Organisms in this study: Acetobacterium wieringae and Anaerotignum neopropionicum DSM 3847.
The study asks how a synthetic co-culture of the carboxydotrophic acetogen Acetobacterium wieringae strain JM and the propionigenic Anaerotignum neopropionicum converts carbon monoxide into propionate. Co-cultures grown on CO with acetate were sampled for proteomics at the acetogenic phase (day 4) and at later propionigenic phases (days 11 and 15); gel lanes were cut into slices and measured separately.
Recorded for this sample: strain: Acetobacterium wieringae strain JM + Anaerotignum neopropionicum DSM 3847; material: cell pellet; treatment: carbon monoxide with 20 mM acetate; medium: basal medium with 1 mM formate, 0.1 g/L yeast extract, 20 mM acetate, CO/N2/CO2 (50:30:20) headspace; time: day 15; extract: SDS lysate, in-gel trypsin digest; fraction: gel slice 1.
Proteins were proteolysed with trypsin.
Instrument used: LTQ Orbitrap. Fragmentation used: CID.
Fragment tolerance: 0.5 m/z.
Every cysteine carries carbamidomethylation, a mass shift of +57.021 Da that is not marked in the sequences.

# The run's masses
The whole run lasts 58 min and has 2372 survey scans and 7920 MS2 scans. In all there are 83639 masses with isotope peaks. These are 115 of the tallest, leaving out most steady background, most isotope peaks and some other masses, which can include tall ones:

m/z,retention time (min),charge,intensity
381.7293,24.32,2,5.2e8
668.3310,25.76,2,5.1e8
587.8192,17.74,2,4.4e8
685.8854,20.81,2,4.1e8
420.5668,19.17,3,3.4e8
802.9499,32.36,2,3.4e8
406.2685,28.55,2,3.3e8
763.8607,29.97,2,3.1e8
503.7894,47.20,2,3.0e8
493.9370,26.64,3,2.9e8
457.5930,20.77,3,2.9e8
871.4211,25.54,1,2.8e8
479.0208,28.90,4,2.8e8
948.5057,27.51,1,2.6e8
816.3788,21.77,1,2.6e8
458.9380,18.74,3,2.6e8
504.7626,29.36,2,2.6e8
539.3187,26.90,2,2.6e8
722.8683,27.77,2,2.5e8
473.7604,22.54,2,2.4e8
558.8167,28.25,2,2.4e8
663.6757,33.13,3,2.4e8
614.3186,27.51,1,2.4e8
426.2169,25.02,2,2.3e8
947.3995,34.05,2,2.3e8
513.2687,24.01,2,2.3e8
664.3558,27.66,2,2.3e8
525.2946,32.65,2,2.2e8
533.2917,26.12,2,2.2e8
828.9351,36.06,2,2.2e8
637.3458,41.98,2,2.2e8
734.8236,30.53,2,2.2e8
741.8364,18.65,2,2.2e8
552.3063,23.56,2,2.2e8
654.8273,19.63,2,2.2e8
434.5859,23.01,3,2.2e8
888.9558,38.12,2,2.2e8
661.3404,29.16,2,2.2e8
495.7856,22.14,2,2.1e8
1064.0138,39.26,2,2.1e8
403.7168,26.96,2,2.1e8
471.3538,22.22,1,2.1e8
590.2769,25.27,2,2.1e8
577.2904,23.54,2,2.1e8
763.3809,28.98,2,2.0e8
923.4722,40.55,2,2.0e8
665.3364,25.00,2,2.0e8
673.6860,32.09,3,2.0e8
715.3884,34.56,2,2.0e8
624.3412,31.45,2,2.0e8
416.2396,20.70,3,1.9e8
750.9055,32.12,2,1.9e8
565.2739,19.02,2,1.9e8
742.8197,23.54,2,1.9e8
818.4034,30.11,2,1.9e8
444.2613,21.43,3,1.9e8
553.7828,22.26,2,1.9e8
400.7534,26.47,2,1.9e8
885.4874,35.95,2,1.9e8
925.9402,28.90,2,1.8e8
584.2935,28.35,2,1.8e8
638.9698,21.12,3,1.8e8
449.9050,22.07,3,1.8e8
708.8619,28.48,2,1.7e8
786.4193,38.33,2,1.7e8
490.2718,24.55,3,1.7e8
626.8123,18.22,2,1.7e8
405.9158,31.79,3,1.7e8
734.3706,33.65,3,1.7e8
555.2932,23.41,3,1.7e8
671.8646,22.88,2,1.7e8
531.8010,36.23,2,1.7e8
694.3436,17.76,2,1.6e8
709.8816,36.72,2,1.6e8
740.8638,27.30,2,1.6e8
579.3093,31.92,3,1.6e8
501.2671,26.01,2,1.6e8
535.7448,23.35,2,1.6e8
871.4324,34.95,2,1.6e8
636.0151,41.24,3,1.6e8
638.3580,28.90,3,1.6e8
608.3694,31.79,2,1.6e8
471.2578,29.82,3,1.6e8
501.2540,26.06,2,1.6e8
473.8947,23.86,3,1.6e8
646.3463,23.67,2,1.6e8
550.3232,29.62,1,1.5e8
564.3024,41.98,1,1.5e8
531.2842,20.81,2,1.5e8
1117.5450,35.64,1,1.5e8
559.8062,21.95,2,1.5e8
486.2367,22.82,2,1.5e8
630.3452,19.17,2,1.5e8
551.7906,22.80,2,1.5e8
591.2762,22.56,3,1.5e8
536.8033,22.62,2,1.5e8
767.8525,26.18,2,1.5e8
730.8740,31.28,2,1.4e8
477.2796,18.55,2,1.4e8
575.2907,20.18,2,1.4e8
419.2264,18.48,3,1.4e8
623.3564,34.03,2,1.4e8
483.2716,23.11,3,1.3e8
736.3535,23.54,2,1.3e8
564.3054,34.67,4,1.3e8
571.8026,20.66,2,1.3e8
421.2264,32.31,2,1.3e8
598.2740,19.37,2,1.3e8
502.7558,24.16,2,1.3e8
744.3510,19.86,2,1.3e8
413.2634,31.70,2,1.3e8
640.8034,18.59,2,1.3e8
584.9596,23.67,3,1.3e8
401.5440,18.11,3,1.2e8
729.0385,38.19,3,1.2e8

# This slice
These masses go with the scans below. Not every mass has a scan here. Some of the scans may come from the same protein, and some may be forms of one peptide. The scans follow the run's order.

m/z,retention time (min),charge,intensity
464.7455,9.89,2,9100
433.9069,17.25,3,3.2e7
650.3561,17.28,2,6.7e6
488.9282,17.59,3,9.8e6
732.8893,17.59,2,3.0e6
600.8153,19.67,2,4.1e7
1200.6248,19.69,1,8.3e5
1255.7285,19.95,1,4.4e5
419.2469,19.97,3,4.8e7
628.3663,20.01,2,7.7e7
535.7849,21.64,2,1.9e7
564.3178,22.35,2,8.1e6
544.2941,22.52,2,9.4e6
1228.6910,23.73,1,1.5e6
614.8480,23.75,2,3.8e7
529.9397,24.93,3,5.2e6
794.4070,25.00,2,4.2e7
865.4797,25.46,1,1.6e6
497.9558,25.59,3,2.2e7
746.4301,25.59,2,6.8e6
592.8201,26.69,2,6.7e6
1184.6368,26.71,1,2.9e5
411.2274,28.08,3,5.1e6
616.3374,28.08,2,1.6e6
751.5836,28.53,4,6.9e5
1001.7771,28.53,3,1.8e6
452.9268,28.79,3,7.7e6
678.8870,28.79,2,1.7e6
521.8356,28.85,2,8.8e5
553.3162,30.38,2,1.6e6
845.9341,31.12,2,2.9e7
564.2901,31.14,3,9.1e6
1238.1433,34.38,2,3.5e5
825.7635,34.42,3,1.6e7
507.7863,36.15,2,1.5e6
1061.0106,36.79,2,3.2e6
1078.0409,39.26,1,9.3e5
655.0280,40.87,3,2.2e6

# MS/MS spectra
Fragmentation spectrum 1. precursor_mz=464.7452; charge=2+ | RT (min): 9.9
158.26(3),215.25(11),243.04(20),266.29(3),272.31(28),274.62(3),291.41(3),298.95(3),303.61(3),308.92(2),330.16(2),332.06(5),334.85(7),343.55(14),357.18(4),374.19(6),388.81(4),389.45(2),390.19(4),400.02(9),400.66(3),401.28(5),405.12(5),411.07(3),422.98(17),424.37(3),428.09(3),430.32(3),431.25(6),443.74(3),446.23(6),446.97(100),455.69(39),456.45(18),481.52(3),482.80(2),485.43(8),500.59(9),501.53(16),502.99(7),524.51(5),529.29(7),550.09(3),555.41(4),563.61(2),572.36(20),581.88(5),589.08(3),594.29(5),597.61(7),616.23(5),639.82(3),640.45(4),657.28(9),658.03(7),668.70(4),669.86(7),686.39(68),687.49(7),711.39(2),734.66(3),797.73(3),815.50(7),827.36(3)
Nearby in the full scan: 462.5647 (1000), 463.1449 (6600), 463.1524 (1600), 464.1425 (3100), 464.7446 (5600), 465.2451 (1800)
Best hit: IENATQPR 0.99
From: Riboflavin biosynthesis protein RibD (ribD, A0A136WC06, Anaerotignum neopropionicum)
Marked peaks:
mz,ion
215.25,a(2)
243.04,b(2)
272.31,y(2)
343.55,y(6) 2+
357.18,b(3)
455.69,prec-H2O 2+
501.53,y(4)
529.29,b(5)
572.36,y(5)
657.28,b(6)
686.39,y(6)
687.49,y(6) 13C
815.50,y(7)

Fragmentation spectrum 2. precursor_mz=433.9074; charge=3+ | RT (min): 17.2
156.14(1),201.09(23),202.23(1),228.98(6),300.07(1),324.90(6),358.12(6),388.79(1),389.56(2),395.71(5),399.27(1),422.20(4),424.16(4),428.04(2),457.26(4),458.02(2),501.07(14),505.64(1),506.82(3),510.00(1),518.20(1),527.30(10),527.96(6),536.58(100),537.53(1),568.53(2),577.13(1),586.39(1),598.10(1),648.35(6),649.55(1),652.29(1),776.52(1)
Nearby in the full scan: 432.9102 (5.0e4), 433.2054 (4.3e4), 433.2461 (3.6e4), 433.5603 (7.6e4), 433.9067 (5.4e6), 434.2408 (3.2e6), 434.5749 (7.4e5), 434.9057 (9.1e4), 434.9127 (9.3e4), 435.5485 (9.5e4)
Best hit: DIASHKPGVFTK 0.99
From: Acetate CoA-transferase YdiF (ydiF, A0A136WE04, Anaerotignum neopropionicum)
Marked peaks:
mz,ion
201.09,a(2)
228.98,b(2)
324.90,y(6) 2+
358.12,y(10) 3+
457.26,y(8) 2+
501.07,y(9) 2+
536.58,y(10) 2+
648.35,y(6)

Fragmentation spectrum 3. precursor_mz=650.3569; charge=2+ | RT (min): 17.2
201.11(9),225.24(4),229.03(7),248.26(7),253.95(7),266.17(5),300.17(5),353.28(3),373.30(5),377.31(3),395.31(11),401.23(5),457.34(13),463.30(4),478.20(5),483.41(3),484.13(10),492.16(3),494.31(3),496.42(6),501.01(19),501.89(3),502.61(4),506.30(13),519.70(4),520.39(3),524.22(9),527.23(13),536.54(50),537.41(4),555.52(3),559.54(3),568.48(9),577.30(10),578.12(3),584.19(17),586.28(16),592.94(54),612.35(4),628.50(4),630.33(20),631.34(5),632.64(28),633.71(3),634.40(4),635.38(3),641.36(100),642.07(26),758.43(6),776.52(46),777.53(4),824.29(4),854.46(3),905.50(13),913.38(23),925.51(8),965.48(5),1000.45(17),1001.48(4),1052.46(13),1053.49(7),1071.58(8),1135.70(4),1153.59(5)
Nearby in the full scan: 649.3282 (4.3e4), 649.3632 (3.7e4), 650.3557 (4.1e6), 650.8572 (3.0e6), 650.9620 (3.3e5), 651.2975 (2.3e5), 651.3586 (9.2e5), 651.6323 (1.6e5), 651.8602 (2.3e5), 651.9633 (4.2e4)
The same neutral mass as scan 2, in a different charge state and at about the same time. Recurring here: that scan's b(2), y(8) 2+, y(9) 2+ and y(10) 2+.
Best hit: DIASHKPGVFTK 0.99
From: Acetate CoA-transferase YdiF (ydiF, A0A136WE04, Anaerotignum neopropionicum)
Marked peaks:
mz,ion
201.11,a(2)
229.03,b(2)
248.26,y(2)
300.17,b(3)
377.31,y(3)-H2O
395.31,y(3)
457.34,y(8) 2+
494.31,y(4)
501.01,y(9) 2+
506.30,b(5)-H2O
524.22,b(5)
527.23,y(10)-H2O 2+ or b(10) 2+
536.54,y(10) 2+
577.30,b(11) 2+
592.94,y(11) 2+
630.33,y(6)-H2O
634.40,b(6)-H2O
641.36,prec-H2O 2+
758.43,y(7)-H2O
776.52,y(7)
777.53,y(7) 13C
905.50,b(9)
913.38,y(8)
1000.45,y(9)
1001.48,y(9) 13C
1052.46,b(10)
1071.58,y(10)
1135.70,b(11)-H2O
1153.59,b(11)

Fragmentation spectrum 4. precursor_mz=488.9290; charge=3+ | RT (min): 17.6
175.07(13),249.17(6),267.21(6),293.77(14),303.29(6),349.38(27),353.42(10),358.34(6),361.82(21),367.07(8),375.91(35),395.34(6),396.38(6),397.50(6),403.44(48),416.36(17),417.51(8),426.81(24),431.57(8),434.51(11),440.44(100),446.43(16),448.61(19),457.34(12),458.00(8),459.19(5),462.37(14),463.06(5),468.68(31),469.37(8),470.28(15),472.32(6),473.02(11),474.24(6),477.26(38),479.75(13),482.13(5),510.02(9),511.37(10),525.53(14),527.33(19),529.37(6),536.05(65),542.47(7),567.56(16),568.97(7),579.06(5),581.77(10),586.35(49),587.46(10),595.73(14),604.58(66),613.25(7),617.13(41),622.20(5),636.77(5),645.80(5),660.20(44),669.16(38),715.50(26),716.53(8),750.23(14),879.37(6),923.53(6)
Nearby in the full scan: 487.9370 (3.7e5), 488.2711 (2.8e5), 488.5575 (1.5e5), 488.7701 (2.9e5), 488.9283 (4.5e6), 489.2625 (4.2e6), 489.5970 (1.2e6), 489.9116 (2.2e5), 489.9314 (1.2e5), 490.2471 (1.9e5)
Best hit: GAEHFAHEGLLKR 0.99
From: Acetate CoA-transferase YdiF (ydiF, A0A136WE04, Anaerotignum neopropionicum)
Marked peaks:
mz,ion
175.07,y(1)
293.77,y(5) 2+ or b(8) 3+
303.29,y(2)
349.38,y(6)-H2O 2+
358.34,y(6) 2+
375.91,b(7) 2+
395.34,b(4)
403.44,y(10) 3+
416.36,y(3)
426.81,y(7) 2+
440.44,b(8) 2+
446.43,y(11) 3+
462.37,y(8) 2+
468.68,b(9) 2+
470.28,y(12) 3+
511.37,y(4)-H2O
525.53,b(10) 2+
529.37,y(4)
536.05,y(9) 2+
581.77,b(11) 2+
586.35,y(5)
587.46,y(5) 13C
604.58,y(10) 2+
613.25,b(6)
645.80,b(12) 2+
669.16,y(11) 2+
715.50,y(6)
716.53,y(6) 13C
750.23,b(7)
879.37,b(8)
923.53,y(8)

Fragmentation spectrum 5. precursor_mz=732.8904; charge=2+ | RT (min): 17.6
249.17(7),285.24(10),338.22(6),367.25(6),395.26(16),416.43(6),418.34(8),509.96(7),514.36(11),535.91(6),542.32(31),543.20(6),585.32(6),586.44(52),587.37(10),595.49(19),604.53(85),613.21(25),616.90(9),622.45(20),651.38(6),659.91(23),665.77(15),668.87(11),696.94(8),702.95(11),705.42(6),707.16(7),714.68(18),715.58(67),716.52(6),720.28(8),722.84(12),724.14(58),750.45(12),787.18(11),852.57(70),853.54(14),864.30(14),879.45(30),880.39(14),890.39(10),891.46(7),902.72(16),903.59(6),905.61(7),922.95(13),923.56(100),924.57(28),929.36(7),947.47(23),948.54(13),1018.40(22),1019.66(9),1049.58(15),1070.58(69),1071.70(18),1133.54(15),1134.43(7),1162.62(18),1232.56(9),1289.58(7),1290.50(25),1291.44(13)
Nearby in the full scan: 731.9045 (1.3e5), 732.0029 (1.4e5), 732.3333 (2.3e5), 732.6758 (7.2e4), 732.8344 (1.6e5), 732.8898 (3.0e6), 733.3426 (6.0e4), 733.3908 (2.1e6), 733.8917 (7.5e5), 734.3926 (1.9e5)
Same neutral mass as scan 4, in a different charge state and at about the same time. Shared peaks include that scan's b(8), y(3), y(5), y(6), y(8), y(9) 2+, y(10) 2+ and y(11) 2+.
Best hit: GAEHFAHEGLLKR 0.99
From: Acetate CoA-transferase YdiF (ydiF, A0A136WE04, Anaerotignum neopropionicum)
Marked peaks:
mz,ion
285.24,y(2)-H2O
367.25,a(4)
395.26,b(4)
416.43,y(3)
514.36,a(5)
535.91,y(9) 2+
542.32,b(5)
543.20,b(5) 13C
585.32,a(6)
586.44,y(5)
587.37,y(5) 13C
604.53,y(10) 2+
613.21,b(6)
668.87,y(11) 2+
715.58,y(6)
716.52,y(6) 13C
724.14,prec-H2O 2+
750.45,b(7)
852.57,y(7)
853.54,y(7) 13C
879.45,b(8)
880.39,b(8) 13C
905.61,y(8)-H2O
923.56,y(8)
924.57,y(8) 13C
1049.58,b(10)
1070.58,y(9)
1071.70,y(9) 13C
1162.62,b(11)

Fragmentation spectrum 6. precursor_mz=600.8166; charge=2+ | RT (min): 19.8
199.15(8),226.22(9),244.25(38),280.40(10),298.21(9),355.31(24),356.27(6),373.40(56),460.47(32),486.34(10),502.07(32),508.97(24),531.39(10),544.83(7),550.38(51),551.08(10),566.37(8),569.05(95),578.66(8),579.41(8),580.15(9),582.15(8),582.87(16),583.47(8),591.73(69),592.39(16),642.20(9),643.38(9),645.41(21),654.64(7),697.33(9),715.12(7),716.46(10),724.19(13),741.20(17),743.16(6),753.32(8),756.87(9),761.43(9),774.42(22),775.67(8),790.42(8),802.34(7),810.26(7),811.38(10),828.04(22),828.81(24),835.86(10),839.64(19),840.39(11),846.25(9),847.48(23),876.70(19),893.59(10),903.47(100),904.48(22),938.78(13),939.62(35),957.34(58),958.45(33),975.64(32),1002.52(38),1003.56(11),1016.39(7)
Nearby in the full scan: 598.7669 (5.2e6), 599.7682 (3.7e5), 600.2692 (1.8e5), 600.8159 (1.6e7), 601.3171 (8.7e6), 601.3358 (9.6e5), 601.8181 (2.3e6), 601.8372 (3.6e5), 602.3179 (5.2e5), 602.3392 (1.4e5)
Best hit: TPVGGM(+15.99)GVLEPK 0.99
From: Riboflavin biosynthesis protein RibD (ribD, A0A136WC06, Anaerotignum neopropionicum)
Marked peaks:
mz,ion
199.15,b(2)
226.22,y(2)-H2O
244.25,y(2)
298.21,b(3)
355.31,b(4)
373.40,y(3)
486.34,y(4)
502.07,y(10) 2+
550.38,y(11) 2+
591.73,prec-H2O 2+
642.20,y(6)
697.33,b(8)-H2O
846.25,y(8)
903.47,y(9)
904.48,y(9) 13C
957.34,b(10)
958.45,b(10) 13C
1002.52,y(10)
1003.56,y(10) 13C

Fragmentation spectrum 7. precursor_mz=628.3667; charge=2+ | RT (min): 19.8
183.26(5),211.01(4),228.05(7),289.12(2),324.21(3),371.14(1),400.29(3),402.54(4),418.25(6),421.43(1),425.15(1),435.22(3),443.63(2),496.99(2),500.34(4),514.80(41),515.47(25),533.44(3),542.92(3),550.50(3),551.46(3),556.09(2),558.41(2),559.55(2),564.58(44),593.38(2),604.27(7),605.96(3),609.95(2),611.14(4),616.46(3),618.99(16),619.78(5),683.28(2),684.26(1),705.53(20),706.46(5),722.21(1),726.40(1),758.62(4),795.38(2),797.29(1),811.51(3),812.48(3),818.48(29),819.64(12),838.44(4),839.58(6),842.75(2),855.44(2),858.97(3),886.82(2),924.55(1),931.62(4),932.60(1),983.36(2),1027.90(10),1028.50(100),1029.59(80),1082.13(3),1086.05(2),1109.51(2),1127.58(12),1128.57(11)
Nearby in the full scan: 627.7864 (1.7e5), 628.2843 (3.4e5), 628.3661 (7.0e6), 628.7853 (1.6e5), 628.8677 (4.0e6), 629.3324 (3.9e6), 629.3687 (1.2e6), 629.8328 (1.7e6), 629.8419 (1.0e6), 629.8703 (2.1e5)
Best hit: KVPIITADEAAK 0.99
From: Acetate CoA-transferase YdiF (ydiF, A0A136WE04, Anaerotignum neopropionicum)
Marked peaks:
mz,ion
211.01,b(2)-NH3
228.05,b(2)
289.12,y(3)
400.29,y(4)-H2O
418.25,y(4)
514.80,y(10) 2+
533.44,b(5)-H2O
564.58,y(11) 2+
604.27,y(6)
705.53,b(7)-H2O
818.48,y(8)
819.64,y(8) 13C
838.44,b(8)
931.62,y(9)
932.60,y(9) 13C
1028.50,y(10)
1029.59,y(10) 13C
1127.58,y(11)

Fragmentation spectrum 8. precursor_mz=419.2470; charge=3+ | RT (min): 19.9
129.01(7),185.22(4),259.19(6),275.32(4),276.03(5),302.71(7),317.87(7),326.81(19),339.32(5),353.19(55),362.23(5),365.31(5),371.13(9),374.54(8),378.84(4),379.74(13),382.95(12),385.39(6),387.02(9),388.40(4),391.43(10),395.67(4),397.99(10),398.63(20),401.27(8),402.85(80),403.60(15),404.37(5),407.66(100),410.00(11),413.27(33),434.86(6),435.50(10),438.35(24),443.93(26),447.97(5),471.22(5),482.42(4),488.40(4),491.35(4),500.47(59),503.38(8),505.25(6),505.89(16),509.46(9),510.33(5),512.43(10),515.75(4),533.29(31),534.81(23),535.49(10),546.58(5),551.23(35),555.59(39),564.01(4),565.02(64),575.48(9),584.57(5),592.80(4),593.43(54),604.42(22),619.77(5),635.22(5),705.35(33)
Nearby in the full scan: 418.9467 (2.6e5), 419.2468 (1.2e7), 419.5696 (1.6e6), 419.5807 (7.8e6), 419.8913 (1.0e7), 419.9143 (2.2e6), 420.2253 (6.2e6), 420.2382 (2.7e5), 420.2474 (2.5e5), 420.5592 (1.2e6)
Best hit: KVPIITADEAAK 0.95
From: Acetate CoA-transferase YdiF (ydiF, A0A136WE04, Anaerotignum neopropionicum)
Marked peaks:
mz,ion
302.71,y(6) 2+
326.81,b(6) 2+
353.19,y(7) 2+
362.23,b(7) 2+
410.00,y(8) 2+
413.27,prec-H2O 3+
438.35,b(4)
505.89,y(10)-H2O 2+
533.29,y(5)
555.59,b(11) 2+
604.42,y(6)
705.35,y(7)

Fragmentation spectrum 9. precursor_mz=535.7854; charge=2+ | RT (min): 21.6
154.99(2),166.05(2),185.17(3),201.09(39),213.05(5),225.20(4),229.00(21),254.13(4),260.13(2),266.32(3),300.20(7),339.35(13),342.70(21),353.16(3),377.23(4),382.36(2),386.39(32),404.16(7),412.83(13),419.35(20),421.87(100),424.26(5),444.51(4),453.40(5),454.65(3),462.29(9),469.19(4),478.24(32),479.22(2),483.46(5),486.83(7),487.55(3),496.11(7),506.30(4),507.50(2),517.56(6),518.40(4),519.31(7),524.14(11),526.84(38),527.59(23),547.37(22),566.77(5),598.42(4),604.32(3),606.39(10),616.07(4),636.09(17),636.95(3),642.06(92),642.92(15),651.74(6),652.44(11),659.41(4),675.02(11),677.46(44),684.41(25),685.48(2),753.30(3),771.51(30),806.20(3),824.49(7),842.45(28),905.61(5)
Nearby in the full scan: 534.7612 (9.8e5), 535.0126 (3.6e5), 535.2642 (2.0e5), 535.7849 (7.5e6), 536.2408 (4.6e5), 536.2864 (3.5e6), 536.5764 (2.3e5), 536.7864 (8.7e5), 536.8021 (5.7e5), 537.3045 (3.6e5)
Against scan 3, the neutral mass is about 229.14 Da lighter. Shared peaks include that scan's b(2), b(3), b(5) and b(9). Moved by the same mass, divided by the ion's charge: scan 3's y(3) to 166.05 (y(1) here), y(7) to 547.37 (y(5) here), y(8) to 684.41 (y(6) here), y(8) 2+ to 342.70 (y(6) 2+ here), y(9) to 771.51 (y(7) here).
Best hit: DIASHKPGVF 0.99
From: Acetate CoA-transferase YdiF (ydiF, A0A136WE04, Anaerotignum neopropionicum)
Marked peaks:
mz,ion
166.05,y(1)
201.09,a(2)
229.00,b(2)
300.20,b(3)
342.70,y(6) 2+
386.39,y(7) 2+
412.83,y(8)-H2O 2+
419.35,y(4)
421.87,y(8) 2+
478.24,y(9) 2+
506.30,b(5)-H2O
524.14,b(5)
526.84,prec-H2O 2+
547.37,y(5)
652.44,b(6)
684.41,y(6)
685.48,y(6) 13C
771.51,y(7)
824.49,y(8)-H2O
842.45,y(8)
905.61,b(9)

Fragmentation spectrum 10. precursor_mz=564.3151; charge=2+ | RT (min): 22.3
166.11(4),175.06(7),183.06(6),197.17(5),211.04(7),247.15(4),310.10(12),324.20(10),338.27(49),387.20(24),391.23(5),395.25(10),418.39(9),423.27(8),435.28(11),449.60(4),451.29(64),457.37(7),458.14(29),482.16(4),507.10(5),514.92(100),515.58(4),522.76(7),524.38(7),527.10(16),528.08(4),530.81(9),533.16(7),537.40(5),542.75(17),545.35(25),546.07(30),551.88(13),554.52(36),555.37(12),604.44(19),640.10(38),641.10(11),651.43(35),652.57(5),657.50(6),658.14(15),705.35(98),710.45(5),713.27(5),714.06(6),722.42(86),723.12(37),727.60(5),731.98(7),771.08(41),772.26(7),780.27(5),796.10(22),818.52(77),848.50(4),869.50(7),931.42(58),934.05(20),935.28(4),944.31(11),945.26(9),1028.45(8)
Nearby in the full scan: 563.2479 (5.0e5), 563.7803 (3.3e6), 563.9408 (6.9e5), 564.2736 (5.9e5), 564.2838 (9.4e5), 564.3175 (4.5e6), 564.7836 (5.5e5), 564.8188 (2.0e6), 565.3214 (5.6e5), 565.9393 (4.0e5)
Relative to scan 7, this peptide measures about 128.10 Da lighter. Recurring here: scan 7's y(4), y(6), y(8), y(9), y(10) and y(10) 2+. Moved by the same mass: scan 7's b(8) to 710.45 (b(7) here).
Best hit: VPIITADEAAK 0.90
From: Acetate CoA-transferase YdiF (ydiF, A0A136WE04, Anaerotignum neopropionicum)
Marked peaks:
mz,ion
197.17,b(2)
310.10,b(3)
395.25,a(4)
418.39,y(4)
423.27,b(4)
514.92,y(10) 2+
524.38,b(5)
533.16,y(5)
604.44,y(6)
705.35,y(7)
710.45,b(7)
818.52,y(8)
931.42,y(9)
1028.45,y(10)

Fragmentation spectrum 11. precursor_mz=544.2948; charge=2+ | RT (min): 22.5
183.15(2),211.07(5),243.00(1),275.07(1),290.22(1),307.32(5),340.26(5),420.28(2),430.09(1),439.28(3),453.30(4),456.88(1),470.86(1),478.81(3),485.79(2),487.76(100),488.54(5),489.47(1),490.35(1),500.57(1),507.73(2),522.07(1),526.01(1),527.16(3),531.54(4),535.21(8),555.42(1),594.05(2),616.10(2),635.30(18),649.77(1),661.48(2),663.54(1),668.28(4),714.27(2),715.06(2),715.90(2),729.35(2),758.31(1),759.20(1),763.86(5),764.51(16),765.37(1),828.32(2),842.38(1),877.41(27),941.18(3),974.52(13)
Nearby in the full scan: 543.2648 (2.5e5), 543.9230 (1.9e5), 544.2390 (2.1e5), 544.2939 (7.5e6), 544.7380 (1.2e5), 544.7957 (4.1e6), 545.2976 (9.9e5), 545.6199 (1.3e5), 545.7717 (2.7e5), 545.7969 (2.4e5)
Best hit: IPLESQICK 0.99
From: Riboflavin biosynthesis protein RibD (ribD, A0A136WC06, Anaerotignum neopropionicum)
Marked peaks:
mz,ion
183.15,a(2)
211.07,b(2)
420.28,y(3)
439.28,y(7) 2+
453.30,b(4)
478.81,y(8)-H2O 2+
487.76,y(8) 2+
535.21,prec-H2O 2+
635.30,y(5)
668.28,b(6)
764.51,y(6) or b(7)-NH3
877.41,y(7)
974.52,y(8)

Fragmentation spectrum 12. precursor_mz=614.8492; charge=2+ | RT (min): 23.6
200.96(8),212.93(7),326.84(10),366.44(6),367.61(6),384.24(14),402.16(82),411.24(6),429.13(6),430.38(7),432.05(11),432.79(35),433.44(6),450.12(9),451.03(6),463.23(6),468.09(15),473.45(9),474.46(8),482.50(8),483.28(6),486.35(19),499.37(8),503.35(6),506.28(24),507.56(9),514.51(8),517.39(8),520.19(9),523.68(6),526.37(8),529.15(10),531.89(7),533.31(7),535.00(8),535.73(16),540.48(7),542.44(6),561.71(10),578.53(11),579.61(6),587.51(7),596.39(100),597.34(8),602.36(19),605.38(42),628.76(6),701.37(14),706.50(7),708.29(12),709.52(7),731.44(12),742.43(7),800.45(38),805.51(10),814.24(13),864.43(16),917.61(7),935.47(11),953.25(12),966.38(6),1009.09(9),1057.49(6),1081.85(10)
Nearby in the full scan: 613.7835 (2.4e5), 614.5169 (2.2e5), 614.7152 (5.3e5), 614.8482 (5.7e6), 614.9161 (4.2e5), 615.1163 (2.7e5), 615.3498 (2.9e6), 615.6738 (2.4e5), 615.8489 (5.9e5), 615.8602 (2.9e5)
Best hit: NSGGIVVVQVEK 0.99
From: Acetate CoA-transferase YdiF (ydiF, A0A136WE04, Anaerotignum neopropionicum)
Marked peaks:
mz,ion
411.24,b(5)-H2O
429.13,b(5)
503.35,y(4)
514.51,y(10) 2+
602.36,y(5)
605.38,prec-H2O 2+
701.37,y(6)
708.29,b(8)-H2O
800.45,y(7)
935.47,b(10)-H2O

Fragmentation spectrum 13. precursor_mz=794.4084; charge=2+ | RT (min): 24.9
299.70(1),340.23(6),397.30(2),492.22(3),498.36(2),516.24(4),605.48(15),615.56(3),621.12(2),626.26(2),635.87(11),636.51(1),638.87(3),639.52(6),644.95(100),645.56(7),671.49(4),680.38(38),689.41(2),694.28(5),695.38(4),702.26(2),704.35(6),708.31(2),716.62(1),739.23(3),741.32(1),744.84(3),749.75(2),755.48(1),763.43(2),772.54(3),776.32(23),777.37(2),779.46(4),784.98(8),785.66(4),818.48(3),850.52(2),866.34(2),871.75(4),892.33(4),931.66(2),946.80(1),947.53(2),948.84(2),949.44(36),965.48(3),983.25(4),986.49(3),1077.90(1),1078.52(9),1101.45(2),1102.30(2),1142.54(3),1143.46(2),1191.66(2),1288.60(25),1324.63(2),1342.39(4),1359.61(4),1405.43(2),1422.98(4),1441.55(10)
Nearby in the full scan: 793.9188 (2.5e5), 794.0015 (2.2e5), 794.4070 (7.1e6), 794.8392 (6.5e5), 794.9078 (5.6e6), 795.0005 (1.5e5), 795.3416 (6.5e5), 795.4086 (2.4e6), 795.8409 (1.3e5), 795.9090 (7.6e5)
Best hit: EVAPLEGTSVCQAVK 0.99
From: Acetate CoA-transferase YdiF (ydiF, A0A136WE04, Anaerotignum neopropionicum)
Marked peaks:
mz,ion
397.30,b(4)
492.22,b(5)-H2O
605.48,y(5)
635.87,y(12)-H2O 2+
639.52,b(6)
644.95,y(12) 2+
680.38,y(13) 2+
704.35,y(6)
779.46,b(8)-H2O
784.98,prec-H2O 2+
866.34,b(9)-H2O
892.33,y(8)
949.44,y(9)
965.48,b(10)-H2O
1078.52,y(10)
1288.60,y(12)
1324.63,b(13)-H2O
1359.61,y(13)
1441.55,b(14)

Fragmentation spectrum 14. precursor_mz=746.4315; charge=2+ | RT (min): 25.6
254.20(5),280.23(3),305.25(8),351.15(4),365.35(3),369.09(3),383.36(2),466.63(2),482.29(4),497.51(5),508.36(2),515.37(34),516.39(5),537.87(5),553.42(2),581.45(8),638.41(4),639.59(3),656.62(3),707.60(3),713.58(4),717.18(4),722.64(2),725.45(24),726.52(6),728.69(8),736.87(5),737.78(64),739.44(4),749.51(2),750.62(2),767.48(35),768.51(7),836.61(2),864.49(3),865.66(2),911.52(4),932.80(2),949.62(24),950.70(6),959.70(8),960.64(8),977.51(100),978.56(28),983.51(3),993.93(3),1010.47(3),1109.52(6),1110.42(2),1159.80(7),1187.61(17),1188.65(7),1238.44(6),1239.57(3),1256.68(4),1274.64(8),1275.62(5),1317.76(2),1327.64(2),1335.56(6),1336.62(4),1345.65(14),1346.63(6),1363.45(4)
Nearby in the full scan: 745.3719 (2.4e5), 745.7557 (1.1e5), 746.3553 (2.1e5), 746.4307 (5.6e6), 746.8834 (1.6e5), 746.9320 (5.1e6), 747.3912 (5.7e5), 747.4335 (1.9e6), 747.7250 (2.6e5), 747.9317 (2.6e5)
Best hit: RPEVVGEPLPLSAK 0.99
From: Acetate CoA-transferase YdiF (ydiF, A0A136WE04, Anaerotignum neopropionicum)
Marked peaks:
mz,ion
254.20,b(2)
305.25,y(3)
482.29,b(4)
515.37,y(5)
516.39,y(5) 13C
553.42,a(5)
581.45,b(5)
638.41,b(6)
725.45,y(7)
726.52,y(7) 13C
737.78,prec-H2O 2+
767.48,b(7)
768.51,b(7) 13C
864.49,b(8)
865.66,b(8) 13C
911.52,y(9)
949.62,a(9)
959.70,b(9)-H2O
960.64,b(9)-NH3
977.51,b(9)
978.56,b(9) 13C
1010.47,y(10)
1109.52,y(11)
1110.42,y(11) 13C
1187.61,b(11)
1188.65,b(11) 13C
1256.68,b(12)-H2O
1274.64,b(12)
1275.62,b(12) 13C
1327.64,b(13)-H2O
1335.56,y(13)
1336.62,y(13) 13C
1345.65,b(13)
1346.63,b(13) 13C

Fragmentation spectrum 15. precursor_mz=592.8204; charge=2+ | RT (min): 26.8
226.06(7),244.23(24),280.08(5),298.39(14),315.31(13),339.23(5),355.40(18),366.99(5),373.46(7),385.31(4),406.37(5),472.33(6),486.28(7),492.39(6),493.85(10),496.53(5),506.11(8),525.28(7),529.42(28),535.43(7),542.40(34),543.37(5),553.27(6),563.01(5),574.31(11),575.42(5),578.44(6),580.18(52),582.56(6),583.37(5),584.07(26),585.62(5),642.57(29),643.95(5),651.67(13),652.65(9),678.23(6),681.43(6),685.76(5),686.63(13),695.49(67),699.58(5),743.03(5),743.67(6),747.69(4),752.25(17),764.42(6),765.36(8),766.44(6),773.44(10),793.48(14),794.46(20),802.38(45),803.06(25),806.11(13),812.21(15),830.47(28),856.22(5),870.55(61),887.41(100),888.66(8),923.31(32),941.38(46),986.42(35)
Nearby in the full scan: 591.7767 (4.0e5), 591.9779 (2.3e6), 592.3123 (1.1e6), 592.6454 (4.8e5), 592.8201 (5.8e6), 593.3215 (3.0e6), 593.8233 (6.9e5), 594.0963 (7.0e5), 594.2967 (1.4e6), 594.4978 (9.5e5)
Compared with scan 6, the neutral mass is about 15.99 Da lighter. Shared peaks include scan 6's b(3), b(4), y(2), y(4) and y(6). Moved by the same mass, divided by the ion's charge: that scan's b(10) to 941.38, y(8) to 830.47, y(9) to 887.41, y(10) to 986.42, y(10) 2+ to 493.85.
Best hit: TPVGGMGVLEPK 0.99
From: Riboflavin biosynthesis protein RibD (ribD, A0A136WC06, Anaerotignum neopropionicum)
Marked peaks:
mz,ion
244.23,y(2)
280.08,b(3)-H2O
298.39,b(3)
355.40,b(4)
486.28,y(4)
493.85,y(10) 2+
525.28,b(6)-H2O
542.40,y(11) 2+
584.07,prec-H2O 2+
642.57,y(6)
681.43,b(8)-H2O
773.44,y(7)
794.46,b(9)-H2O
830.47,y(8)
887.41,y(9)
941.38,b(10)
986.42,y(10)

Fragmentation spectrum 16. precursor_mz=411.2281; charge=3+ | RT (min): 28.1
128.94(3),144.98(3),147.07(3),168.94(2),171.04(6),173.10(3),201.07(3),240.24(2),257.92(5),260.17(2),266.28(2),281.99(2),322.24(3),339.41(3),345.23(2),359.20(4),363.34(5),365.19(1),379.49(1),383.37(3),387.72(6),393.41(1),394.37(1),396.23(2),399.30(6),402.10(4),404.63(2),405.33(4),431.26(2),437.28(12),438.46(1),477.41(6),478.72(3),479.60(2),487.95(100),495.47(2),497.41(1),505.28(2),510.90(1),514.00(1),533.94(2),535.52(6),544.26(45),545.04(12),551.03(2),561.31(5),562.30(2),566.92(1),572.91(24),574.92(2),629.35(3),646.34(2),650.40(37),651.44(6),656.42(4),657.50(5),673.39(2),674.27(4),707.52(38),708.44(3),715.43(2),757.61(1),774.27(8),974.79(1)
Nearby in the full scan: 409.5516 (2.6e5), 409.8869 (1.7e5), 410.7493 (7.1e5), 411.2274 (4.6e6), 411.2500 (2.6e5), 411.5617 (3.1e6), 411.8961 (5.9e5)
Best hit: SGITVTEHFLK 0.99
From: Riboflavin biosynthesis protein RibD (ribD, A0A136WC06, Anaerotignum neopropionicum)
Marked peaks:
mz,ion
144.98,b(2)
147.07,y(1)
260.17,y(2)
359.20,b(4)
387.72,y(6) 2+
437.28,y(7) 2+
487.95,y(8) 2+
544.26,y(4)
572.91,y(10) 2+
774.27,y(6)

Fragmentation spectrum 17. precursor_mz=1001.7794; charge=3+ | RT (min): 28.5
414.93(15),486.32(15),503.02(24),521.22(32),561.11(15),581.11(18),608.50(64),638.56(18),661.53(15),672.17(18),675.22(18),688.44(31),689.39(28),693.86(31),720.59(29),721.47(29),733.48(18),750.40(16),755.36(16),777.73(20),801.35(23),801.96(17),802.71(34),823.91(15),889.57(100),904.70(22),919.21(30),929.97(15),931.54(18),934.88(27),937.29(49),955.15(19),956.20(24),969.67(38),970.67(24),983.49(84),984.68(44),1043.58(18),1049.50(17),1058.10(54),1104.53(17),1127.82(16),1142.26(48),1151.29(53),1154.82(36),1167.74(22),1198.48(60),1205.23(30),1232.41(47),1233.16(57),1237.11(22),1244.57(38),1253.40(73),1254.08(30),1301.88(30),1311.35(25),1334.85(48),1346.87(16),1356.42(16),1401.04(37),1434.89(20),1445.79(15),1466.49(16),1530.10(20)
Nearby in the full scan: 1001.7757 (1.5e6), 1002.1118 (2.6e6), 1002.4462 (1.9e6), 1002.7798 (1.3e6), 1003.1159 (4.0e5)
Best hit: IVVADPEDHQQSLDCEYDPALSGECR 0.99
From: Acetate CoA-transferase YdiF (ydiF, A0A136WE04, Anaerotignum neopropionicum)
Marked peaks:
mz,ion
503.02,y(9) 2+
521.22,y(4)
608.50,y(5)
721.47,y(6)
889.57,y(8)
919.21,b(16) 2+
1058.10,b(18) 2+
1104.53,b(10)
1142.26,b(20) 2+
1167.74,y(10)
1198.48,b(21) 2+
1205.23,y(20) 2+
1233.16,b(22)-H2O 2+
1253.40,y(21) 2+
1311.35,y(22) 2+
1346.87,y(23) 2+
1445.79,y(25) 2+

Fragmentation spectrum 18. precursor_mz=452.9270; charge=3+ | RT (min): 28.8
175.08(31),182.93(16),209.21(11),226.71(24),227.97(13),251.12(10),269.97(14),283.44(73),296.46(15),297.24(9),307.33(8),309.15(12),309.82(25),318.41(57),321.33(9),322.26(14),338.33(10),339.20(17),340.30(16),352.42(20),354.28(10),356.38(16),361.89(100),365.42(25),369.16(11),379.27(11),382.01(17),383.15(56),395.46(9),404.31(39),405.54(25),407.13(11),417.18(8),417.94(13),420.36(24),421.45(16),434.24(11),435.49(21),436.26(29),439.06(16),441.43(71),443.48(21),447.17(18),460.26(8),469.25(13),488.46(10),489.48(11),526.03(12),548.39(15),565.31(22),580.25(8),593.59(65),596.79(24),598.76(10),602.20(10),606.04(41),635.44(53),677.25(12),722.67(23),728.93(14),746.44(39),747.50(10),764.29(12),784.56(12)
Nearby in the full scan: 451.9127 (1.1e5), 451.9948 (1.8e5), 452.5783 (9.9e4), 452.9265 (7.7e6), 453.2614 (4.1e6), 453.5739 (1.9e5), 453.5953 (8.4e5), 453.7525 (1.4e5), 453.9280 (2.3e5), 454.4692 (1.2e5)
Relative to scan 11, the neutral mass is about 269.18 Da heavier. Recurring here: that scan's y(3) and y(5). Shifted by that mass: that scan's b(4) to 722.67 (b(6) here).
Best hit: LRIPLESQICK 0.99
From: Riboflavin biosynthesis protein RibD (ribD, A0A136WC06, Anaerotignum neopropionicum)
Marked peaks:
mz,ion
307.33,y(2)
318.41,y(5) 2+
361.89,b(6) 2+
383.15,y(6) 2+ or b(3)
420.36,y(3)
447.17,prec-H2O 3+
460.26,b(8)-H2O 2+
526.03,b(9) 2+
548.39,y(4)
593.59,b(5)
606.04,b(10) 2+
635.44,y(5)
722.67,b(6)

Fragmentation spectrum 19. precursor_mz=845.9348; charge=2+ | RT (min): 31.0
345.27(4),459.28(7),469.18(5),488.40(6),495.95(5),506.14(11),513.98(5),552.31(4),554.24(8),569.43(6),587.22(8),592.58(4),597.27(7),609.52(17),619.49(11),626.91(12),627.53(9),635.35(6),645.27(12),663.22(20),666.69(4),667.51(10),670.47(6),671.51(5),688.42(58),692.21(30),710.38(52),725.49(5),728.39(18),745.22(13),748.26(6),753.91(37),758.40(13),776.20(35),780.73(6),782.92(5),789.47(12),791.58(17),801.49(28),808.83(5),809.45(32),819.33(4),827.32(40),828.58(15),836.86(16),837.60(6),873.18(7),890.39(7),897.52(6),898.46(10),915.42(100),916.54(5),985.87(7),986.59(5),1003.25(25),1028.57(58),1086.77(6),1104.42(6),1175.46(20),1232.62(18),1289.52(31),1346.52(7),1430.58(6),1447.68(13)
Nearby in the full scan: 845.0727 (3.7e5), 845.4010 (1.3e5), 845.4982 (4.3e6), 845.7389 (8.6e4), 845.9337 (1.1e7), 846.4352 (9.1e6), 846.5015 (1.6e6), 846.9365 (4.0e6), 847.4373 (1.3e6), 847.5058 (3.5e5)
Best hit: IAGCGGFINITQNTPK 0.99
From: Acetate CoA-transferase YdiF (ydiF, A0A136WE04, Anaerotignum neopropionicum)
Marked peaks:
mz,ion
345.27,y(3)
587.22,y(5)
635.35,a(7)
645.27,b(7)-H2O or y(12) 2+
663.22,b(7)
688.42,y(6)
725.49,y(13) 2+
748.26,a(8)
753.91,y(14) 2+
758.40,b(8)-H2O
776.20,b(8)
789.47,y(15) 2+
801.49,y(7)
836.86,prec-H2O 2+
890.39,b(9)
897.52,y(8)-H2O
898.46,y(8)-NH3
915.42,y(8)
916.54,y(8) 13C
986.59,b(10)-NH3
1003.25,b(10)
1028.57,y(9)
1104.42,b(11)
1175.46,y(10)
1232.62,y(11) or b(12)
1289.52,y(12)
1346.52,b(13)
1430.58,b(14)-NH3
1447.68,b(14)

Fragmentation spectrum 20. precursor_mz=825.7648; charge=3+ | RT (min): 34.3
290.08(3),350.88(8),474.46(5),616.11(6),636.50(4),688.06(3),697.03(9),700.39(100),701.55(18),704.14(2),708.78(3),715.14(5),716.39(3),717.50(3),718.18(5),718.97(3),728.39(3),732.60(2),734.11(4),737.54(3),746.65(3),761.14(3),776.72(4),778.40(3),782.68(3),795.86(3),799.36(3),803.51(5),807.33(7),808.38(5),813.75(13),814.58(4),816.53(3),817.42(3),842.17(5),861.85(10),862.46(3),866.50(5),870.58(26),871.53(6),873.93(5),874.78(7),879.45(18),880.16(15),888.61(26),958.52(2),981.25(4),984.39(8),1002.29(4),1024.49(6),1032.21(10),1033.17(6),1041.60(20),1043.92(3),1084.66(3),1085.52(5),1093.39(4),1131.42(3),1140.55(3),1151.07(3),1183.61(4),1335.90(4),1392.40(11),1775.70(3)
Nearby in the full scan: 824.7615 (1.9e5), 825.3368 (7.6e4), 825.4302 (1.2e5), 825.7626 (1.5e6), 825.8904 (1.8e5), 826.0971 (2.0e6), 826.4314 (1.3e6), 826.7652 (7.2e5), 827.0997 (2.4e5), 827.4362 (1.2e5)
Best hit: LIKDGDTVTTSGFVGNGIPEALDR 0.99
From: Acetate CoA-transferase YdiF (ydiF, A0A136WE04, Anaerotignum neopropionicum)
Marked peaks:
mz,ion
290.08,y(2)
350.88,y(6) 2+
474.46,y(4)
700.39,y(6)
701.55,y(6) 13C
718.18,b(14) 2+
746.65,b(15) 2+
803.51,b(16) 2+
813.75,y(7)
814.58,y(7) 13C
817.42,y(16) 2+
870.58,y(8)
871.53,y(8) 13C
879.45,b(18)-H2O 2+
888.61,b(18) 2+
1024.49,y(10)-NH3
1041.60,y(10)
1084.66,b(22)-H2O 2+
1140.55,y(11)
1151.07,b(23) 2+
1335.90,b(13)

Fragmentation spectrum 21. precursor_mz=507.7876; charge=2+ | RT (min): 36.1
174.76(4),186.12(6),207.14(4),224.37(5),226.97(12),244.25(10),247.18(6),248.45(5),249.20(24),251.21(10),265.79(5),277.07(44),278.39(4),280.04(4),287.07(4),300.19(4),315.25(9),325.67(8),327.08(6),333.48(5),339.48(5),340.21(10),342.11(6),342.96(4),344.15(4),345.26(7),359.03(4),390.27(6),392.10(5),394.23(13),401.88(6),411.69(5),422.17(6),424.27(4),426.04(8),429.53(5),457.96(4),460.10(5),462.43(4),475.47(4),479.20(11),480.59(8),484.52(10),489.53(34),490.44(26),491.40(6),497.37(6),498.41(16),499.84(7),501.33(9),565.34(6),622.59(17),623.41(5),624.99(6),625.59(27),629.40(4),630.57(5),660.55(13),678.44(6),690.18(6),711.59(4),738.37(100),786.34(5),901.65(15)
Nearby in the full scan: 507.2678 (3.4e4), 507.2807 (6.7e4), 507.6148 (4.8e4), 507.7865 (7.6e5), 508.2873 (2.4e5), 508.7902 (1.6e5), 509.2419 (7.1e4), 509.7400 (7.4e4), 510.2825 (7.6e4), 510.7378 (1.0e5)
Best hit: LYIYFAPK 0.99
From: Riboflavin biosynthesis protein RibD (ribD, A0A136WC06, Anaerotignum neopropionicum)
Marked peaks:
mz,ion
244.25,y(2)
249.20,a(2)
277.07,b(2)
315.25,y(3)
390.27,b(3)
462.43,y(4)
625.59,y(5)
738.37,y(6)
901.65,y(7)

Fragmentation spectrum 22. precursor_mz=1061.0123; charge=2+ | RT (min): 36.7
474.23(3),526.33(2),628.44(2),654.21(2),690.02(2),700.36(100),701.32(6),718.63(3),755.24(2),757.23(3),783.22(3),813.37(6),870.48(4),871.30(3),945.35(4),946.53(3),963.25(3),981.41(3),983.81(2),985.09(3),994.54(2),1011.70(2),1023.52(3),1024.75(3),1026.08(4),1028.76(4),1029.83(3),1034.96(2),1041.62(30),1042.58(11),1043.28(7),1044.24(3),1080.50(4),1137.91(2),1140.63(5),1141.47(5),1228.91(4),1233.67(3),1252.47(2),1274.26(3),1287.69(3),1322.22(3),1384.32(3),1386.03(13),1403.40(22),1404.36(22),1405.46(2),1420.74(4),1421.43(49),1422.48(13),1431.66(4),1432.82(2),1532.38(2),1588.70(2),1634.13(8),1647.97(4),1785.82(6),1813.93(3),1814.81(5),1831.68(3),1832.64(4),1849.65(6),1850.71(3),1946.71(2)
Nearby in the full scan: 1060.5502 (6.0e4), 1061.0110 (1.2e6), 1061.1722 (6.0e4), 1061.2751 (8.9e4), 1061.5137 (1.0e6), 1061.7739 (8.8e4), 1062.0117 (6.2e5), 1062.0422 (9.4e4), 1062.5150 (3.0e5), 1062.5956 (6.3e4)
Compared with scan 20, the neutral mass is about 354.26 Da lighter. The peaks in common include that scan's y(4), y(6), y(7), y(8), y(10) and y(11). Shifted by that mass: scan 20's b(13) to 981.41 (b(10) here).
Best hit: DGDTVTTSGFVGNGIPEALDR 0.99
From: Acetate CoA-transferase YdiF (ydiF, A0A136WE04, Anaerotignum neopropionicum)
Marked peaks:
mz,ion
474.23,y(4)
700.36,y(6)
701.32,y(6) 13C
813.37,y(7)
870.48,y(8)
981.41,b(10)
1023.52,y(10)-H2O
1041.62,y(10)
1042.58,y(10) 13C
1080.50,b(11)
1140.63,y(11)
1141.47,y(11) 13C
1233.67,b(13)-H2O
1287.69,y(12)
1403.40,b(15)-H2O
1404.36,b(15)-H2O 13C
1421.43,b(15)
1422.48,b(15) 13C
1431.66,y(14)
1432.82,y(14) 13C
1813.93,b(19)-H2O
1814.81,b(19)-NH3

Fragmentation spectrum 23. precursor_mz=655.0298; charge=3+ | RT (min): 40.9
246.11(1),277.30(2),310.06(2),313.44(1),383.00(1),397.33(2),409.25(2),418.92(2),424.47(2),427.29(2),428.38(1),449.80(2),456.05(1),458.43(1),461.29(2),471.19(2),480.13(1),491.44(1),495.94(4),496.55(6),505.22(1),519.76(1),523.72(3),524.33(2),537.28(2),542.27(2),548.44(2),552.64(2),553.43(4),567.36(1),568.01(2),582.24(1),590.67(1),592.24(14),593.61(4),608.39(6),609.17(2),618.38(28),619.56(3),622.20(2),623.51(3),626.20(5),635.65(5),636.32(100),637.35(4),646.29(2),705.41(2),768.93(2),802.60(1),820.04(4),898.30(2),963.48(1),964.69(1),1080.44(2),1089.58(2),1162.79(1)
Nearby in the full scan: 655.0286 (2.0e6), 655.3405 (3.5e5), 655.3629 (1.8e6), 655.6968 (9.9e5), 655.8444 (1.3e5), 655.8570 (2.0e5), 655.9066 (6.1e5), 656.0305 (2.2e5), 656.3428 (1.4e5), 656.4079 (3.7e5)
Best hit: no reliable match

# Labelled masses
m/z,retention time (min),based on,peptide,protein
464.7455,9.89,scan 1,IENATQPR,ribD
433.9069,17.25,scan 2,DIASHKPGVFTK,ydiF
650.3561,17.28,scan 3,DIASHKPGVFTK,ydiF
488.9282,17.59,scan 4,GAEHFAHEGLLKR,ydiF
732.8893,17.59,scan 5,GAEHFAHEGLLKR,ydiF
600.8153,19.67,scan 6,TPVGGM(+15.99)GVLEPK,ribD
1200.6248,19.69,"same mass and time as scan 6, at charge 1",TPVGGM(+15.99)GVLEPK,ribD
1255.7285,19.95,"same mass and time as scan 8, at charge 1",KVPIITADEAAK,ydiF
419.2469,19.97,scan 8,KVPIITADEAAK,ydiF
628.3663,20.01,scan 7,KVPIITADEAAK,ydiF
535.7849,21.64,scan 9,DIASHKPGVF,ydiF
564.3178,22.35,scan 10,VPIITADEAAK,ydiF
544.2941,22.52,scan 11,IPLESQICK,ribD
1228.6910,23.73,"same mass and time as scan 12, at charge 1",NSGGIVVVQVEK,ydiF
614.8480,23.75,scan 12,NSGGIVVVQVEK,ydiF
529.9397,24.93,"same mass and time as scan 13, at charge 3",EVAPLEGTSVCQAVK,ydiF
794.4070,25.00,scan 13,EVAPLEGTSVCQAVK,ydiF
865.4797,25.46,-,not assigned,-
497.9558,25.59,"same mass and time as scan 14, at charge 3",RPEVVGEPLPLSAK,ydiF
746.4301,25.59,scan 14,RPEVVGEPLPLSAK,ydiF
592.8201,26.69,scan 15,TPVGGMGVLEPK,ribD
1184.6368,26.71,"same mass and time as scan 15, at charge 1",TPVGGMGVLEPK,ribD
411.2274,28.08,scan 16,SGITVTEHFLK,ribD
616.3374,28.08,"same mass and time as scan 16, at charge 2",SGITVTEHFLK,ribD
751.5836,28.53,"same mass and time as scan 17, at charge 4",IVVADPEDHQQSLDCEYDPALSGECR,ydiF
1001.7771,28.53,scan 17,IVVADPEDHQQSLDCEYDPALSGECR,ydiF
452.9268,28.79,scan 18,LRIPLESQICK,ribD
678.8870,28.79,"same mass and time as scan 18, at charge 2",LRIPLESQICK,ribD
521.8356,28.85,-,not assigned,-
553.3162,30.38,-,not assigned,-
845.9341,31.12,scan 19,IAGCGGFINITQNTPK,ydiF
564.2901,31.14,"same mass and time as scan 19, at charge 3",IAGCGGFINITQNTPK,ydiF
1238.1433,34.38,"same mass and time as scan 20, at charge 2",LIKDGDTVTTSGFVGNGIPEALDR,ydiF
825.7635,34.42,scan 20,LIKDGDTVTTSGFVGNGIPEALDR,ydiF
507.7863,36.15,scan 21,LYIYFAPK,ribD
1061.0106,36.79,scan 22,DGDTVTTSGFVGNGIPEALDR,ydiF
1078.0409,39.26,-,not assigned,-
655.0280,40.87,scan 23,not assigned,-

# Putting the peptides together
- Scans 1, 6, 11, 15, 16, 18 and 21: 6 peptides of Riboflavin biosynthesis protein RibD (ribD, A0A136WC06, Anaerotignum neopropionicum). These scans cover residues 118-128, 208-215, 223-233, 310-317 and 326-337 of its 366 residues.
- Scans 2, 3, 4, 5, 7, 8, 9, 10, 12, 13, 14, 17, 19, 20 and 22: 12 peptides of Acetate CoA-transferase YdiF (ydiF, A0A136WE04, Anaerotignum neopropionicum). These scans cover residues 3-38, 68-80, 117-128, 192-218, 240-279 and 387-402 of its 524 residues.